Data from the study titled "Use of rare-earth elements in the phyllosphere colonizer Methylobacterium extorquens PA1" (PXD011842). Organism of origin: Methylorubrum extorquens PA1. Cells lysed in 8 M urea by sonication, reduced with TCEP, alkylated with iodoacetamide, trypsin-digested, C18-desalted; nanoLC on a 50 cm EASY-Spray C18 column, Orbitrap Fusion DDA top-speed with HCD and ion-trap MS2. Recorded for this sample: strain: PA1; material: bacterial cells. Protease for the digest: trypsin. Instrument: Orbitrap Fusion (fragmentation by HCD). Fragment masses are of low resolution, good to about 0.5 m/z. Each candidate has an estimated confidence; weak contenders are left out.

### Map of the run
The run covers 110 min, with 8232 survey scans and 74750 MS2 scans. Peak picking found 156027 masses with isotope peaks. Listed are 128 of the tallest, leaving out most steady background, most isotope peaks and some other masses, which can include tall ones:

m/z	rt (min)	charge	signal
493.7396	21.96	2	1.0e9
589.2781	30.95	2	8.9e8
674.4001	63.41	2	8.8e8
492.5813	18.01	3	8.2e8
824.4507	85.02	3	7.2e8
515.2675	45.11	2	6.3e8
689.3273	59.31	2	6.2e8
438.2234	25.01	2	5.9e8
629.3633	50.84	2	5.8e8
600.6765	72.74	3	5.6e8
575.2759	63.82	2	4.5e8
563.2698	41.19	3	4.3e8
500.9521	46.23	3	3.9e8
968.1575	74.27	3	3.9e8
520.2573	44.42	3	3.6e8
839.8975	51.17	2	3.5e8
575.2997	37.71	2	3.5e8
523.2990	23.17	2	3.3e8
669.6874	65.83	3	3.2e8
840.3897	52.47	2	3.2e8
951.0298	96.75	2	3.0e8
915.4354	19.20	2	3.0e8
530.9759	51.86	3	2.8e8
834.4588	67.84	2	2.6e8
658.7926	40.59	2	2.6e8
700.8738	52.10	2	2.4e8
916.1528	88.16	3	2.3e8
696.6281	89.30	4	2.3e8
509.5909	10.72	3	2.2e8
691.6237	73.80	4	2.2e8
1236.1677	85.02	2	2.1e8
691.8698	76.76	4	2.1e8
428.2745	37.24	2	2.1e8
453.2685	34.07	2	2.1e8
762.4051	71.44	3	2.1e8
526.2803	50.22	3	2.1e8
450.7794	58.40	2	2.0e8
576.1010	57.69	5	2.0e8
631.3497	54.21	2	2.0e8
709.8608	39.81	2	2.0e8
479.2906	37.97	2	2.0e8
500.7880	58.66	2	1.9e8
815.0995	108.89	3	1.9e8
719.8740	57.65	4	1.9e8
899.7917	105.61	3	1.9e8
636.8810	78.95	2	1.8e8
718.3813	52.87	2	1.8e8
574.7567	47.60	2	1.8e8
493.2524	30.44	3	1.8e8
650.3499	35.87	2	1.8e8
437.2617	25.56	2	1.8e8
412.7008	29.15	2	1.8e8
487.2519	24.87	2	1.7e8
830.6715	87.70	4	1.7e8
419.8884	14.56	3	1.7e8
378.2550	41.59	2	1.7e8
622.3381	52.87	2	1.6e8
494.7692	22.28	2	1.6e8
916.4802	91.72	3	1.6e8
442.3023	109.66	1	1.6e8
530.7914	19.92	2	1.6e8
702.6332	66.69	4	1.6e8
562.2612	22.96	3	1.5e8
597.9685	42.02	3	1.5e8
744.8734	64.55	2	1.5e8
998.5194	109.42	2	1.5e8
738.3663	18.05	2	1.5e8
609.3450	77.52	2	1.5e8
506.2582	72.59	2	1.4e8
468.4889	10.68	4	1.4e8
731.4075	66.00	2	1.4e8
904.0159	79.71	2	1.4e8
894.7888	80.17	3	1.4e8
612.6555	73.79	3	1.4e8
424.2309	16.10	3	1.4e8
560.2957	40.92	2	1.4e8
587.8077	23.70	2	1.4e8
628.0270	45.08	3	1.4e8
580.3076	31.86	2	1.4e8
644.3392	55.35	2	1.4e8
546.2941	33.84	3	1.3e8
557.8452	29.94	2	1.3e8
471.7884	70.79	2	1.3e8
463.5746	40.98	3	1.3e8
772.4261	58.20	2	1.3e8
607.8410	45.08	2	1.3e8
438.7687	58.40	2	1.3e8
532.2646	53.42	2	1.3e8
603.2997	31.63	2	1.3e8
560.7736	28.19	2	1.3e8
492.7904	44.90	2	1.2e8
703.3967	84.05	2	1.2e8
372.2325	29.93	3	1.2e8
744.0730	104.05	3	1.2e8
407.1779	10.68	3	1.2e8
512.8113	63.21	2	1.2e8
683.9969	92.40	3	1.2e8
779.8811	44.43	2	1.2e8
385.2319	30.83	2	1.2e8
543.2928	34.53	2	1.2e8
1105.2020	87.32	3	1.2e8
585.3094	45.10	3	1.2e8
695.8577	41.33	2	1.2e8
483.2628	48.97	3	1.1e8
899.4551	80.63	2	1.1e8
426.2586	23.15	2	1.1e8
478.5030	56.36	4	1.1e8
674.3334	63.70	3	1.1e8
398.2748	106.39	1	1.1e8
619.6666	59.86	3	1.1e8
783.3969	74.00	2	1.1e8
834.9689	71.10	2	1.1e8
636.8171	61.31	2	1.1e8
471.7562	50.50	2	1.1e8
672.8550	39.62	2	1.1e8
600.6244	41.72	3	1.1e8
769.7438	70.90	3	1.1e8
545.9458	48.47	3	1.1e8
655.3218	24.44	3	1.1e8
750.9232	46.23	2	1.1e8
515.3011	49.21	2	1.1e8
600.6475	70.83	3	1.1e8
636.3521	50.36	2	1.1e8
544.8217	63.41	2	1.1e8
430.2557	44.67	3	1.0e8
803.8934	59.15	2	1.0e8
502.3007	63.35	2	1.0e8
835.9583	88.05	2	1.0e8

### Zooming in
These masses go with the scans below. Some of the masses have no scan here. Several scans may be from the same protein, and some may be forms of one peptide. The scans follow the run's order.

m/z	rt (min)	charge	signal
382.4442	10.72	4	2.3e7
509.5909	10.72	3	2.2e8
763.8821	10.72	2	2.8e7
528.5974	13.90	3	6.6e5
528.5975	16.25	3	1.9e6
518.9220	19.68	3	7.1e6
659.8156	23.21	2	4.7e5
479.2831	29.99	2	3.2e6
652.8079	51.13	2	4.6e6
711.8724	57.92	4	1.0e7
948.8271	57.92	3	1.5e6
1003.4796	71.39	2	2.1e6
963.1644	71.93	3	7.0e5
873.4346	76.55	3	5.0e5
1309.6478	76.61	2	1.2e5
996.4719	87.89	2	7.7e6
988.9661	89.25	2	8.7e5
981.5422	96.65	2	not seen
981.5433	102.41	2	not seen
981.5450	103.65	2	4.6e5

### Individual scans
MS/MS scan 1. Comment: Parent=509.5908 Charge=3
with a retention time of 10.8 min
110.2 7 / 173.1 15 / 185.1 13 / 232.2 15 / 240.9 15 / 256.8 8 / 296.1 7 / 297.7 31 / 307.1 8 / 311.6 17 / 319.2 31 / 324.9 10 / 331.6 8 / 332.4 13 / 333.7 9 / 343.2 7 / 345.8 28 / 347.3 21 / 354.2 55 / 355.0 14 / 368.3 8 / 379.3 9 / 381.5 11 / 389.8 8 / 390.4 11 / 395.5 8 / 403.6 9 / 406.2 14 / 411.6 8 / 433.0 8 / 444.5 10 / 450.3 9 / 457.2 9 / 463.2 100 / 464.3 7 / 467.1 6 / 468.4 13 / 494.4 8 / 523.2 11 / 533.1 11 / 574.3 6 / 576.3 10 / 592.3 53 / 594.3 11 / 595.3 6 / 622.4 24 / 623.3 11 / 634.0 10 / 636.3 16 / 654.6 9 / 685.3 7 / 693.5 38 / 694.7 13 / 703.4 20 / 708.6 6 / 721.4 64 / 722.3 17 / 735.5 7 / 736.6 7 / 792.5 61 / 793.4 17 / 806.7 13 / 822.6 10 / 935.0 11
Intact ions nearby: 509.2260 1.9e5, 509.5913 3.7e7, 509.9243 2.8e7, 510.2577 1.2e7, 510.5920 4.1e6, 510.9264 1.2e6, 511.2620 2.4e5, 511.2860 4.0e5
Peptide: HKAGEVIAEEGSSGR - secure, 99%
Annotated peaks:
mz,ion
463.2,y5
721.4,y7
792.5,y8
592.3,y6
319.2,y3
622.4,b6
703.4,y7-H2O
722.3,y7 13C
793.4,y8 13C
311.6,b6²⁺
232.2,y2
406.2,y4
468.4,b9²⁺
594.3,a6
623.3,b6 13C
523.2,b5
403.6,b12³⁺ or b8²⁺
368.3,b7²⁺
464.3,y5 13C
735.5,b7
574.3,y6-H2O

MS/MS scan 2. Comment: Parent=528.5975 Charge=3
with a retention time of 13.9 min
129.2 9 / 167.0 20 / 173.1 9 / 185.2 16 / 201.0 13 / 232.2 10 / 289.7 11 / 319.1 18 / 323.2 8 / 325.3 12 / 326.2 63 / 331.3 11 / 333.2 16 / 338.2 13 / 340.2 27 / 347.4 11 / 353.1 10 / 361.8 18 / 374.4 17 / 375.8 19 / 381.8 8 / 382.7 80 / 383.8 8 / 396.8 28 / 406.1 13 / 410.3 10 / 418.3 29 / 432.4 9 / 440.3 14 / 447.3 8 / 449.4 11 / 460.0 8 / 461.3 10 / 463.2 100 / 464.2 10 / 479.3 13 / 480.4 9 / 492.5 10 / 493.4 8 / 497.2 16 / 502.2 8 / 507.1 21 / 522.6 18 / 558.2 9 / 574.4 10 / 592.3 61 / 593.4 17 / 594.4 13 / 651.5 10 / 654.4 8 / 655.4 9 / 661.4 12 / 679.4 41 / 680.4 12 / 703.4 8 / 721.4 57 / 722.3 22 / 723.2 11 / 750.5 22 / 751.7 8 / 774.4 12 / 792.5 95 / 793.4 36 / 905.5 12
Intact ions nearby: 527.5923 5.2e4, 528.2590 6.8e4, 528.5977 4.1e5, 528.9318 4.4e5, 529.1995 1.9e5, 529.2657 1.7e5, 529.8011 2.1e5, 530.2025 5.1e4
Relative to scan 1, this peptide measures about 57.02 Da heavier. Shared peaks include that scan's y2, y3, y4, y5, y6 and y7. Moved by the same mass, divided by the ion's charge: scan 1's b6 to 679.4, b6²⁺ to 340.2.
Peptide: [+57.0215]-HKAGEVIAEEGSSGR - uncertain, 60%
Annotated peaks:
mz,ion
463.2,y5
792.5,b7 or y8
592.3,y6
721.4,y7
679.4,b6
396.8,y8²⁺ or b7²⁺
340.2,b6²⁺
722.3,y7 13C
167.0,a1
319.1,y3
593.4,y6 13C
406.1,y4
680.4,b6 13C
661.4,b6-H2O
905.5,y9
464.2,y5 13C
232.2,y2
432.4,b8²⁺
323.2,b2

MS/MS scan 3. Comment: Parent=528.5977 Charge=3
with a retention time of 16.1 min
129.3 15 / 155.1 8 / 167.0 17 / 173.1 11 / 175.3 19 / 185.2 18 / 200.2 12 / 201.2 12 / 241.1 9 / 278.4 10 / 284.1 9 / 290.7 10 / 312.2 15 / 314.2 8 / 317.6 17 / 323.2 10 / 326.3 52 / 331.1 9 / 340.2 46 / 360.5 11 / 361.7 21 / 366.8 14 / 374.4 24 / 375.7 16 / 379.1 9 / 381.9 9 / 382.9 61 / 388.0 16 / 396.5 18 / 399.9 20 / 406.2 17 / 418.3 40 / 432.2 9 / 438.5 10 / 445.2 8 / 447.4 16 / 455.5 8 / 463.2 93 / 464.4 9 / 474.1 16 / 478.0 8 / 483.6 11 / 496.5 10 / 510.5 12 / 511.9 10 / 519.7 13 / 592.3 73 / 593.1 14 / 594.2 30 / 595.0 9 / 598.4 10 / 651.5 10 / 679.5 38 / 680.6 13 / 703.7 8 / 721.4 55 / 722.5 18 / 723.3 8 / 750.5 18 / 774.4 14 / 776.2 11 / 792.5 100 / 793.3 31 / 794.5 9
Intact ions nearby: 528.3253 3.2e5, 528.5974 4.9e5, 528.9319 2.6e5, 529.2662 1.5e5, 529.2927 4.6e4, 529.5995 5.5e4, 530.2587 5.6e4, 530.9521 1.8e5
Compared with scan 1, the neutral mass is about 57.02 Da heavier. Shared peaks include that scan's y4, y5, y6 and y7. Shifted by that mass, divided by the ion's charge: that scan's b6 to 679.5, b6²⁺ to 340.2.
Peptide: [+57.0215]-HKAGEVIAEEGSSGR - favoured, 65%
Annotated peaks:
mz,ion
792.5,y8 or b7
463.2,y5
592.3,y6
721.4,y7
340.2,b6²⁺
679.5,b6
175.3,y1
722.5,y7 13C
406.2,y4
680.6,b6 13C
323.2,b2
290.7,b5²⁺

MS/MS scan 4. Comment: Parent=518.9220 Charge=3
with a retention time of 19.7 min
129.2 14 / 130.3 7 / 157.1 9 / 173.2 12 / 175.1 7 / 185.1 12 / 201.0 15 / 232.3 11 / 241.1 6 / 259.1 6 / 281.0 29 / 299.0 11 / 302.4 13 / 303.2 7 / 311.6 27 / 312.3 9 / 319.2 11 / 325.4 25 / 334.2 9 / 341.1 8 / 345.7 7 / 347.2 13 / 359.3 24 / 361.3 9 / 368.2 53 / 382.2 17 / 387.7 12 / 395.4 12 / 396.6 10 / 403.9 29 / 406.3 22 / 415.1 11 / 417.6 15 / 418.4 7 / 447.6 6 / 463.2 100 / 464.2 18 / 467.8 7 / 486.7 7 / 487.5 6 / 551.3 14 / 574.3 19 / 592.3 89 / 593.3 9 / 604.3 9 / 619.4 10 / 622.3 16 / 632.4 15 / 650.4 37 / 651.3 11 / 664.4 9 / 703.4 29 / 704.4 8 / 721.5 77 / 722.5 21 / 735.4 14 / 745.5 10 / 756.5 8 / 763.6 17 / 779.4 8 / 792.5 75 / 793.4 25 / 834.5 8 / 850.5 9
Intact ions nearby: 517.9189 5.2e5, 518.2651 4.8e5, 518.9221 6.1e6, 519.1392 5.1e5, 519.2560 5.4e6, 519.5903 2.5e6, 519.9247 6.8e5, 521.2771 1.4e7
Peptide: [+27.9949]-HKAGEVIAEEGSSGR - uncertain, 50%; HK[+27.9949]AGEVIAEEGSSGR - outside chance, 10%
These differ only in where the modification sits.
Annotated peaks for the leading candidate:
mz,ion
463.2,y5
592.3,y6
721.5,y7
792.5,y8
650.4,b6
793.4,y8 13C
406.3,y4
722.5,y7 13C
574.3,y6-H2O
464.2,y5 13C
382.2,b7²⁺
763.6,b7
632.4,b6-H2O
551.3,b5
347.2,b3-H2O
319.2,y3
232.3,y2
651.3,b6 13C
593.3,y6 13C
361.3,y7²⁺
157.1,y1-H2O
834.5,b8
175.1,y1

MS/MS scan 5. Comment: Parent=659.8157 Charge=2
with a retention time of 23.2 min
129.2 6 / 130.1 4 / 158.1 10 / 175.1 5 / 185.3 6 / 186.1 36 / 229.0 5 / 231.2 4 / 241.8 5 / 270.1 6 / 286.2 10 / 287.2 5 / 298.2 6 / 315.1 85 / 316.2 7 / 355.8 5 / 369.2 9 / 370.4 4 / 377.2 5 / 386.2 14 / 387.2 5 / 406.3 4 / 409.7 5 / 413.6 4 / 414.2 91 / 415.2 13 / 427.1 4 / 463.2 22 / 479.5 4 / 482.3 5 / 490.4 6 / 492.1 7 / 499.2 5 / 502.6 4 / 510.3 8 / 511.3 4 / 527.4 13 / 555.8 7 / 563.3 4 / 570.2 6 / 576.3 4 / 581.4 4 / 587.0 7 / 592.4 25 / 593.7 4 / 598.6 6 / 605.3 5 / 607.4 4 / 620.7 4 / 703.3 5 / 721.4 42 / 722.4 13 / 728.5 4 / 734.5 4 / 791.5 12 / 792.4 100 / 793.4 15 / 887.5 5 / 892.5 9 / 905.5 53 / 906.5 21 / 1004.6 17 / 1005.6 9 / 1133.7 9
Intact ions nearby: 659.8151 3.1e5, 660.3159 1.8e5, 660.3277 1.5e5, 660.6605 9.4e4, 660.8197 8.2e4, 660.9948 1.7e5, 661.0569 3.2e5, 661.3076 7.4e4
Relative to scan 1, the neutral mass is about 208.13 Da lighter. Recurring here: scan 1's y4, y5, y6, y7 and y8. Shifted by that mass: scan 1's b5 to 315.1 (b3 here), b6 to 414.2 (b4 here), b7 to 527.4 (b5 here).
Peptide: [+57.0215]-AGEVIAEEGSSGR - probable, 85%
Annotated peaks:
mz,ion
792.4,y8
414.2,b4
315.1,b3
905.5,y9
721.4,y7
186.1,b2
592.4,y6
463.2,y5
906.5,y9 13C
1004.6,y10
793.4,y8 13C
386.2,a4
527.4,b5
415.2,b4 13C
722.4,y7 13C
158.1,a2 or y1-NH3
1005.6,y10 13C
1133.7,y11
598.6,b6
129.2,b1
887.5,y9-H2O
499.2,a5
175.1,y1
703.3,y7-H2O
406.3,y4

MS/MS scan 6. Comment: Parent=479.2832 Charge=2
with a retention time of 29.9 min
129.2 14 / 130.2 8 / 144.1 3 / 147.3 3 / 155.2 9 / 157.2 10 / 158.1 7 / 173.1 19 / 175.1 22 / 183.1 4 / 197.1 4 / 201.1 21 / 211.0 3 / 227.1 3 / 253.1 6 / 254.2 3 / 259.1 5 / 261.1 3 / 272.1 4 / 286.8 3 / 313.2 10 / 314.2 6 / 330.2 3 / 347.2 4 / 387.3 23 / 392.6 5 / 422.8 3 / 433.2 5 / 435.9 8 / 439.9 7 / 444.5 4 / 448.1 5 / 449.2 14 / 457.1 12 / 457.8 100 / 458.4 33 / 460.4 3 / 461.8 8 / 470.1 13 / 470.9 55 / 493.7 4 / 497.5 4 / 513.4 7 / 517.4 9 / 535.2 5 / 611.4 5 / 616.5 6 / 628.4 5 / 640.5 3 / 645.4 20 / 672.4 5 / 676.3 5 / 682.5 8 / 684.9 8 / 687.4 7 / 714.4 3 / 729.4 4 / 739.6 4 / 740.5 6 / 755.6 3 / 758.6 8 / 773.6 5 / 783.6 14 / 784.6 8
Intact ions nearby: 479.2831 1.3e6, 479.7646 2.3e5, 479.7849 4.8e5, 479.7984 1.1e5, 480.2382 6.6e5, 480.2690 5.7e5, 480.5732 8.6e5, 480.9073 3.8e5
Peptide: [+43.0058]-LRQGLATR - favoured, 70%
Annotated peaks:
mz,ion
175.1,y1
645.4,y6
129.2,a1
783.6,b7
470.1,precursor-H2O²⁺
313.2,b2
157.2,b1
517.4,y5
682.5,b6
784.6,b7 13C
628.4,y6-NH3
611.4,b5
347.2,y3
330.2,y3-NH3

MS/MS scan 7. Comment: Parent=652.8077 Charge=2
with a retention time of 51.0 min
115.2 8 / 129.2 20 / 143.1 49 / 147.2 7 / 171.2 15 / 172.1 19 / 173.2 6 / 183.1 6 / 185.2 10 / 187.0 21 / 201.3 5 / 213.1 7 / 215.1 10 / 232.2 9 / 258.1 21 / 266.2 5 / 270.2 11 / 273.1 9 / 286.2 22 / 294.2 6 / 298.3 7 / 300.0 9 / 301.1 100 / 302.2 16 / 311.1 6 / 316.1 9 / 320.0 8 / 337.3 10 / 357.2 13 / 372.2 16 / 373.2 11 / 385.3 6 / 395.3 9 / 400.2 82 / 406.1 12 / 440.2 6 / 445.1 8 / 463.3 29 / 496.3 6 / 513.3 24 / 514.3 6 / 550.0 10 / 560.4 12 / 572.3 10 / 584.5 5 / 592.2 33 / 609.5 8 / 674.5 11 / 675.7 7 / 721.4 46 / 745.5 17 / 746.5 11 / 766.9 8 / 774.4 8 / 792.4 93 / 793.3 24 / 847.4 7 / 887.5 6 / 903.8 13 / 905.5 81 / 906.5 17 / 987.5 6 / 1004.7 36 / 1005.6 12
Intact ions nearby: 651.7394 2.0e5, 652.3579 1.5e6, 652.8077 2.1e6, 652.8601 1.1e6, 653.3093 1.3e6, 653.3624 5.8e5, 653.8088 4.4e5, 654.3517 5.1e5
Relative to scan 5, the neutral mass is about 14.02 Da lighter. Shared peaks include scan 5's y4, y5, y6, y7, y8, y9 and y10. Moved by the same mass: that scan's b1 to 115.2, b2 to 172.1, b3 to 301.1, b4 to 400.2, b5 to 513.3.
Peptide: [+43.0058]-AGEVIAEEGSSGR - probable, 90%
Annotated peaks:
mz,ion
301.1,b3
792.4,y8
400.2,b4
905.5,y9
721.4,y7
1004.7,y10
592.2,y6
463.3,y5
513.3,b5
793.3,y8 13C
172.1,b2
906.5,y9 13C
372.2,a4
1005.6,y10 13C
406.1,y4
215.1,y2-NH3
273.1,a3
232.2,y2
774.4,y8-H2O
115.2,b1
514.3,b5 13C
887.5,y9-H2O
987.5,y10-NH3
496.3,b5-NH3
584.5,b6

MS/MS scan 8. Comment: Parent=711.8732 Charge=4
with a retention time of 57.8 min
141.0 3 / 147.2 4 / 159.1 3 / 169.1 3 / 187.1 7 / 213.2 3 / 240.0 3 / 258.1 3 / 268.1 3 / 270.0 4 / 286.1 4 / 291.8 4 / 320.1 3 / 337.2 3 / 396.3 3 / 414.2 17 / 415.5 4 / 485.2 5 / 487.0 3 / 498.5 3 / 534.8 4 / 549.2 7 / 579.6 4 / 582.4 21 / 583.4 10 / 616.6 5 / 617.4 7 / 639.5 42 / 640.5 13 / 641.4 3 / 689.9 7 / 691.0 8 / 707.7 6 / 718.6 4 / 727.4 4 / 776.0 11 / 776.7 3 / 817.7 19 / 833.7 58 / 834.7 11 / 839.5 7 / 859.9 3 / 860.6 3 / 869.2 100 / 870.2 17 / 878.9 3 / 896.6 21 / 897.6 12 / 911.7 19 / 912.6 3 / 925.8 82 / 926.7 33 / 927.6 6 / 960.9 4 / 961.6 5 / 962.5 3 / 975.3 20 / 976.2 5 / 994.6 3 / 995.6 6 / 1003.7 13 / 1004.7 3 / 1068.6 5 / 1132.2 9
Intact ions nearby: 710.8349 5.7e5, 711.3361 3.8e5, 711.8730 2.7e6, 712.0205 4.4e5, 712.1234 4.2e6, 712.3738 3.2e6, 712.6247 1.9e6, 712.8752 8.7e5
Peptide: LRQGLATRGDYFGDDALVGEAGPAPAVK - secure, 99%
Annotated peaks:
mz,ion
869.2,b16²⁺
925.8,b17²⁺
833.7,b15²⁺
639.5,y7 or b6
582.4,y6
896.6,b8 or y10
975.3,b18²⁺ or y20²⁺
414.2,y4
1003.7,b19²⁺
776.0,b14²⁺
583.4,y6 13C
1132.2,b22²⁺
689.9,b12²⁺
839.5,y9
995.6,y11
1068.6,b10
147.2,y1
291.8,y6²⁺

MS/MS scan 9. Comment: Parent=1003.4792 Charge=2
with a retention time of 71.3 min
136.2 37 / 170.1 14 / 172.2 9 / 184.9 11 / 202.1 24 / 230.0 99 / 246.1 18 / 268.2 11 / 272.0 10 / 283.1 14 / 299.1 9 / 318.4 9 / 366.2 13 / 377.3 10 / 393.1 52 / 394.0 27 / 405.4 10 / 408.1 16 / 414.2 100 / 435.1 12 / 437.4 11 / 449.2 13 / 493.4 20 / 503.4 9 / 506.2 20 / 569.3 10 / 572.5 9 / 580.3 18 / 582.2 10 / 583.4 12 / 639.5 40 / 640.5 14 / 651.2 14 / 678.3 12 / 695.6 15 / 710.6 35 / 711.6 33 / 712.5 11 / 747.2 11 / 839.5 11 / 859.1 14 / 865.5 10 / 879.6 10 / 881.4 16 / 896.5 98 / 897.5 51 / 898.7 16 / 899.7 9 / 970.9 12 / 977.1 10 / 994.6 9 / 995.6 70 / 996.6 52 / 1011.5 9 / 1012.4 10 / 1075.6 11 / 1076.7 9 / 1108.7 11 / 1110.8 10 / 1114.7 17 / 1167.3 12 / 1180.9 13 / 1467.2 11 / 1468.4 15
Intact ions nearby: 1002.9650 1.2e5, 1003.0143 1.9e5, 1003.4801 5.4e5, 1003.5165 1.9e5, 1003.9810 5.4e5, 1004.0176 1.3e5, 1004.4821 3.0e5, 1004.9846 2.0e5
Relative to scan 8, this peptide measures about 838.52 Da lighter. The peaks in common include that scan's y4, y6, y9 and y11. Moved by the same mass: scan 8's b10 to 230.0 (b2 here).
Peptide: [+57.0215]-GDYFGDDALVGEAGPAPAVK - favoured, 70%
Annotated peaks:
mz,ion
414.2,y4
230.0,b2
896.5,y10
995.6,y11
996.6,y11 13C
393.1,b3
897.5,y10 13C
639.5,y7
136.2,Imm-Y
710.6,y8
202.1,a2
246.1,y2
640.5,y7 13C
1167.3,b11
1108.7,y12
839.5,y9
582.2,y6
569.3,a5
1011.5,b9
994.6,precursor-H2O²⁺

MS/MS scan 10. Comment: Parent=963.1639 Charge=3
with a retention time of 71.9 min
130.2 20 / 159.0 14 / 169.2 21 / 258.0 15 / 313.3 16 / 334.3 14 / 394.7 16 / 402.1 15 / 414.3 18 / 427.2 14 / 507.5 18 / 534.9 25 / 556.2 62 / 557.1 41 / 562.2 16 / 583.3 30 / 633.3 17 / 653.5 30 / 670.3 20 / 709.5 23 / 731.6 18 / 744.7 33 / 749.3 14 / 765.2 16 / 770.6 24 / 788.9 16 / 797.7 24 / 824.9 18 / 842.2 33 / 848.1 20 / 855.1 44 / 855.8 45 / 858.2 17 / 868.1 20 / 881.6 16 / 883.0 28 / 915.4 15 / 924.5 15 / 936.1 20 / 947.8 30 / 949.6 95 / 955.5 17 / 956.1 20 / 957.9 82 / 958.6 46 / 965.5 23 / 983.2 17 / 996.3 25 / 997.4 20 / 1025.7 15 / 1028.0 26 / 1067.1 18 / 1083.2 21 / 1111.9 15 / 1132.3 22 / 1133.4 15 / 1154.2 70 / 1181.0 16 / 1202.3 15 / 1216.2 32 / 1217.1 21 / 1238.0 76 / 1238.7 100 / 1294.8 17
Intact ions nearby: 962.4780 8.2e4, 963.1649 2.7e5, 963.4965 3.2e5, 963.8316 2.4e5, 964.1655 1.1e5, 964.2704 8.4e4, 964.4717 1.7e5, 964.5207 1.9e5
Peptide: no confident match

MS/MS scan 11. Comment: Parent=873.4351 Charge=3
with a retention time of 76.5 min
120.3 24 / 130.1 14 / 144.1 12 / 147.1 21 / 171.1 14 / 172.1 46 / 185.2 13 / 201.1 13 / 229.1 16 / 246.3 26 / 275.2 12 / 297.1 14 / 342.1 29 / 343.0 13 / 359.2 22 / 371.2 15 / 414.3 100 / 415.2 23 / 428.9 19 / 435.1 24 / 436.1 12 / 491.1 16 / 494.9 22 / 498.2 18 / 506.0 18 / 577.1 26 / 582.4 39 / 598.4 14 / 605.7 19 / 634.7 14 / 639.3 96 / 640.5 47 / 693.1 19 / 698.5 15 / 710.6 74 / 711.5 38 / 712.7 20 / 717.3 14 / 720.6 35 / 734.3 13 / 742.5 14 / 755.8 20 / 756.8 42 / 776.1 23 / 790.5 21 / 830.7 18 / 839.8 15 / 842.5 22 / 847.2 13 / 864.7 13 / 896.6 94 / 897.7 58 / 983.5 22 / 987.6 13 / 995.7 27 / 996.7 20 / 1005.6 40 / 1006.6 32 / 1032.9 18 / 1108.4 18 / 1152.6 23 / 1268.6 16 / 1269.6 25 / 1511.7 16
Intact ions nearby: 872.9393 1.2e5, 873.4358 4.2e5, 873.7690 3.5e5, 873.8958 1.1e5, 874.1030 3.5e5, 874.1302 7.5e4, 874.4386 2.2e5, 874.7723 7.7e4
Compared with scan 8, the neutral mass is about 226.18 Da lighter. Shared peaks include scan 8's y1, y4, y6, y9 and y11. Shifted by that mass, divided by the ion's charge: that scan's b10 to 842.5 (b8 here), b12²⁺ to 577.1 (b10²⁺ here), b15²⁺ to 720.6 (b13²⁺ here), b16²⁺ to 755.8 (b14²⁺ here).
Peptide: [+43.0058]-QGLATRGDYFGDDALVGEAGPAPAVK - probable, 90%
Annotated peaks:
mz,ion
414.3,y4
639.3,y7
896.6,y10
710.6,y8
897.7,y10 13C
640.5,y7 13C
172.1,b1
1005.6,b9
582.4,y6
711.5,y8 13C
720.6,b13²⁺
1006.6,b9 13C
342.1,b3
995.7,y11
246.3,y2
577.1,b10²⁺
120.3,Imm-F
1152.6,b10
415.2,y4 13C
842.5,b8
147.1,y1
996.7,y11 13C
755.8,b14²⁺
605.7,b11²⁺
229.1,b2
839.8,y9
130.1,y1-NH3
734.3,y16²⁺
201.1,a2
987.6,b9-H2O
144.1,a1

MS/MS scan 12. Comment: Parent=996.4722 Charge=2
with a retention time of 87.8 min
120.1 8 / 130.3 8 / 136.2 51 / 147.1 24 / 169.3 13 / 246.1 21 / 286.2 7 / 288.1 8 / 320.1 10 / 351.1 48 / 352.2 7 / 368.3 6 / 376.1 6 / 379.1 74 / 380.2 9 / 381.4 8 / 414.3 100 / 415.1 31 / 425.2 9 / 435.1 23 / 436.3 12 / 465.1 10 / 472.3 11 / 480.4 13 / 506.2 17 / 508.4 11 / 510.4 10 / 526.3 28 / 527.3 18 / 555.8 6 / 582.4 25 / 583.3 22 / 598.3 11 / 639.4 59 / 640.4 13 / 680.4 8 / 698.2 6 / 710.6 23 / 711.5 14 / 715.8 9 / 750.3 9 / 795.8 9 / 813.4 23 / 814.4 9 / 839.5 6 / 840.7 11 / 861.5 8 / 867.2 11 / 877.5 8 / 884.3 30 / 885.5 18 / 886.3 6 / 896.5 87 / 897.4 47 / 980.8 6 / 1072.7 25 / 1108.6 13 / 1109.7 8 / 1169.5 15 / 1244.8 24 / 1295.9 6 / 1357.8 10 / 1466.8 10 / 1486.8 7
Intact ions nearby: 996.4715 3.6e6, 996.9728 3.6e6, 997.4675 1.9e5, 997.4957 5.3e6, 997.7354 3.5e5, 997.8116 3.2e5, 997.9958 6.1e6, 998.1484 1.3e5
Compared with scan 11, the neutral mass is about 626.35 Da lighter. Recurring here: scan 11's y1, y2, y4, y6, y7, y8, y9 and y10. Moved by the same mass: that scan's b9 to 379.1 (b3 here), b10 to 526.3 (b4 here).
Peptide: [+43.0058]-GDYFGDDALVGEAGPAPAVK - probable, 85%
Annotated peaks:
mz,ion
414.3,y4
896.5,y10
379.1,b3
639.4,y7
136.2,Imm-Y
351.1,a3
897.4,y10 13C
415.1,y4 13C
884.3,b8
526.3,b4
582.4,y6
147.1,y1
710.6,y8
813.4,b7
583.3,b5
246.1,y2
885.5,b8 13C
711.5,y8 13C
1108.6,y12
640.4,y7 13C
1466.8,y16
380.2,b3 13C
814.4,b7 13C
1109.7,y12 13C
120.1,Imm-F
680.4,b6-H2O
698.2,b6
839.5,y9

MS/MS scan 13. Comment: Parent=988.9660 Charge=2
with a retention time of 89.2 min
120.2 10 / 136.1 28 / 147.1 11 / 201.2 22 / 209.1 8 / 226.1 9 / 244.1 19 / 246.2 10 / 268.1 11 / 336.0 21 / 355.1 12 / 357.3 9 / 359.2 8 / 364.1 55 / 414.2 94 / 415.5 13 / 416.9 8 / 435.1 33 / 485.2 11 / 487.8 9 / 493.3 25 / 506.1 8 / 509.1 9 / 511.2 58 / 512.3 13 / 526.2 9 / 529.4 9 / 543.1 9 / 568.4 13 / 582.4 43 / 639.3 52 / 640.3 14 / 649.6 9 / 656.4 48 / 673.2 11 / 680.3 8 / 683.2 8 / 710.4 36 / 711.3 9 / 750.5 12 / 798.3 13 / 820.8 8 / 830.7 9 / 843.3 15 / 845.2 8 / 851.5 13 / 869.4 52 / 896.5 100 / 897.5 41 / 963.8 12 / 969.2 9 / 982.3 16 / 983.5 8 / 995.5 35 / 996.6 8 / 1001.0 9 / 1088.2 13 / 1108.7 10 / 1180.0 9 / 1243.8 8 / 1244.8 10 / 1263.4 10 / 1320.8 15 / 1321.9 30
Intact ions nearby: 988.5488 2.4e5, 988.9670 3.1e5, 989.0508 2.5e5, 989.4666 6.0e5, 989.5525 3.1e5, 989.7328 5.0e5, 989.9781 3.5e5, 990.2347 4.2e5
Compared with scan 12, the neutral mass is about 15.01 Da lighter. Shared peaks include scan 12's y1, y2, y4, y6, y7, y8, y10 and y12. Moved by the same mass: that scan's b3 to 364.1, b4 to 511.2, b5 to 568.4, b6 to 683.2, b7 to 798.3.
Peptide: [+27.9949]-GDYFGDDALVGEAGPAPAVK - probable, 90%
Annotated peaks:
mz,ion
896.5,y10
414.2,y4
511.2,b4
364.1,b3
639.3,y7
869.4,b8
582.4,y6
897.5,y10 13C
710.4,y8
995.5,y11
136.1,Imm-Y
493.3,b4-H2O
201.2,b2
336.0,a3
982.3,b9
640.3,y7 13C
851.5,b8-H2O
568.4,b5
798.3,b7
512.3,b4 13C
485.2,y5
147.1,y1
1108.7,y12
246.2,y2
120.2,Imm-F
711.3,y8 13C
683.2,b6
996.6,y11 13C

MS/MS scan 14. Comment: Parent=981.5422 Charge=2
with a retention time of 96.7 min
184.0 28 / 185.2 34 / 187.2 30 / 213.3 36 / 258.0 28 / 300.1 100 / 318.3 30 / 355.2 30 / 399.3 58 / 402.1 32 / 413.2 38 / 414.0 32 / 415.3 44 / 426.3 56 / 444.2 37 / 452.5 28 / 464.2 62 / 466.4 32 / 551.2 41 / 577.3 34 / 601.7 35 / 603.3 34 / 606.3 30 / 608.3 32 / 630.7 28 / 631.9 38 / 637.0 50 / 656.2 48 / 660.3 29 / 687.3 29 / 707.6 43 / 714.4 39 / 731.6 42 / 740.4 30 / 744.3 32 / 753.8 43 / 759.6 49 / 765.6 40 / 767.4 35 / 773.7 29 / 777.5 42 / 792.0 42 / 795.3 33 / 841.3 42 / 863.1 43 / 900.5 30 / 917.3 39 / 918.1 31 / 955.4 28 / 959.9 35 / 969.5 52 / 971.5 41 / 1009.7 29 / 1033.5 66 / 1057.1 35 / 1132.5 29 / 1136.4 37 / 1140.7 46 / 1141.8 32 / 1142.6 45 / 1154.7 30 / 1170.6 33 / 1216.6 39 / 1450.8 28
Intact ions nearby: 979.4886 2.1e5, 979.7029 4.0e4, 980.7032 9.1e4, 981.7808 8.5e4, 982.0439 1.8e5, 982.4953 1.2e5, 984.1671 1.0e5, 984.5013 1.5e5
Peptide: SLVIVADGTVELTLSGPYK - favoured, 75%
Annotated peaks:
mz,ion
300.1,b3
464.2,y4
551.2,y5
765.6,y7
413.2,b4
184.0,b2-NH3
1450.8,y14
955.4,b10

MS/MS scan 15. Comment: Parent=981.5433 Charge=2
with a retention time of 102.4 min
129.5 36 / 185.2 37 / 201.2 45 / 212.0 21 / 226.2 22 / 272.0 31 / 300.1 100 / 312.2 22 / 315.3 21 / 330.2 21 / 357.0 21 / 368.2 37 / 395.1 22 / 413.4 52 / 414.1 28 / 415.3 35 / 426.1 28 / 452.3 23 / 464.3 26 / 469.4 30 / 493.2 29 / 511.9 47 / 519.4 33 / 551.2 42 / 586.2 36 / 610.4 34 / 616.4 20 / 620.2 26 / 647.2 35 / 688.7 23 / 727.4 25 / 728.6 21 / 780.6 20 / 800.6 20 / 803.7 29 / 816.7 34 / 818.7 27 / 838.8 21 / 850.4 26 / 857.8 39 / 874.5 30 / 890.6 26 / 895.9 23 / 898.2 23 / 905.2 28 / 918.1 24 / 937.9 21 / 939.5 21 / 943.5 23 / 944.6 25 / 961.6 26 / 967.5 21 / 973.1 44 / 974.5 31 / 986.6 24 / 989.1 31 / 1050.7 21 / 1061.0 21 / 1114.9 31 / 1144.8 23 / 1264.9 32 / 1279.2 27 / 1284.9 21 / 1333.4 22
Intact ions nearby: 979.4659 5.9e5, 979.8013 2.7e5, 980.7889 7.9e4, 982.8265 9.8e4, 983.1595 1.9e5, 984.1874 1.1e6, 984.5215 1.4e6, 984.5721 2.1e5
Peptide: SLVIVADGTVELTLSGPYK - favoured, 80%
Annotated peaks:
mz,ion
300.1,b3
413.4,b4
201.2,b2
551.2,y5
1264.9,y12
272.0,a3
464.3,y4
727.4,a8
395.1,b4-H2O

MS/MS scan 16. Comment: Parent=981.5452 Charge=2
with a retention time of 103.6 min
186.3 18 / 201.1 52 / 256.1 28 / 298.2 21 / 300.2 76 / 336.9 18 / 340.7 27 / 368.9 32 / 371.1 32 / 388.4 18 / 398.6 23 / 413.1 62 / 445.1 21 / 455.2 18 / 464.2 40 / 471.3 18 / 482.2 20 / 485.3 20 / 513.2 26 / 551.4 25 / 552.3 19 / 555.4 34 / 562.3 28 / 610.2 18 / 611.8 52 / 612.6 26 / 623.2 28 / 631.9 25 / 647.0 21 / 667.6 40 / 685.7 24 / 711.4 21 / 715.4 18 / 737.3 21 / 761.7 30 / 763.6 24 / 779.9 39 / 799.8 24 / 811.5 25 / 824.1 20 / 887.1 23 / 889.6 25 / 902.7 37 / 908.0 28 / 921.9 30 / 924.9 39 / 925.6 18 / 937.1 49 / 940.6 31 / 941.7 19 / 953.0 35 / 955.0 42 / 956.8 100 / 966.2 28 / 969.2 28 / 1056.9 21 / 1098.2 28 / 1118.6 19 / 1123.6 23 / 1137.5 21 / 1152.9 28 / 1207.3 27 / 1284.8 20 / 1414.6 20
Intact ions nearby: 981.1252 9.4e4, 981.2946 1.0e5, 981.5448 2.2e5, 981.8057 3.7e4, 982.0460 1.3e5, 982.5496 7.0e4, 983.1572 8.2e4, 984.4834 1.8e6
Peptide: SLVIVADGTVELTLSGPYK - uncertain, 45%
Annotated peaks:
mz,ion
300.2,b3
413.1,b4
201.1,b2
464.2,y4
555.4,a6
551.4,y5
737.3,b8-H2O

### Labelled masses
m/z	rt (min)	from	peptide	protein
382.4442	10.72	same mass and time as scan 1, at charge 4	HKAGEVIAEEGSSGR	eshA
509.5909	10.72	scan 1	HKAGEVIAEEGSSGR	eshA
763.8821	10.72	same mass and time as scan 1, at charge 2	HKAGEVIAEEGSSGR	eshA
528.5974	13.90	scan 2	[+57.0215]-HKAGEVIAEEGSSGR (uncertain)	eshA, if the peptide is right
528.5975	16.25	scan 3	[+57.0215]-HKAGEVIAEEGSSGR (uncertain)	eshA, if the peptide is right
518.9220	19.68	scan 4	[+27.9949]-HKAGEVIAEEGSSGR (only a guess)	eshA, if the peptide is right
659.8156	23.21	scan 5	[+57.0215]-AGEVIAEEGSSGR	eshA
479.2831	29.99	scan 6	[+43.0058]-LRQGLATR (uncertain)	eshA, if the peptide is right
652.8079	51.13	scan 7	[+43.0058]-AGEVIAEEGSSGR	eshA
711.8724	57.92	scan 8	LRQGLATRGDYFGDDALVGEAGPAPAVK	eshA
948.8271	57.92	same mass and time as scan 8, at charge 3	LRQGLATRGDYFGDDALVGEAGPAPAVK	eshA
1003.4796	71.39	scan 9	[+57.0215]-GDYFGDDALVGEAGPAPAVK (uncertain)	eshA, if the peptide is right
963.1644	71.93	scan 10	not assigned	-
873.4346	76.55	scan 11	[+43.0058]-QGLATRGDYFGDDALVGEAGPAPAVK	eshA
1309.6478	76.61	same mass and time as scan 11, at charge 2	[+43.0058]-QGLATRGDYFGDDALVGEAGPAPAVK	eshA
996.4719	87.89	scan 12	[+43.0058]-GDYFGDDALVGEAGPAPAVK	eshA
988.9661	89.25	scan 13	[+27.9949]-GDYFGDDALVGEAGPAPAVK	eshA
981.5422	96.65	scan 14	SLVIVADGTVELTLSGPYK (uncertain)	eshA, if the peptide is right
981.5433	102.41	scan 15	SLVIVADGTVELTLSGPYK (uncertain)	eshA, if the peptide is right
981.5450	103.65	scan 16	SLVIVADGTVELTLSGPYK (only a guess)	eshA, if the peptide is right

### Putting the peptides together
- Scans 1, 5, 7, 8, 11, 12 and 13: 5 peptides of Cyclic nucleotide-binding domain-containing protein (eshA, A0A1P8QJB3, Methylorubrum extorquens). These scans cover residues 105-119 and 141-168 of its 463 residues. Scans 2, 3, 4, 6, 9, 14, 15 and 16 may belong here too.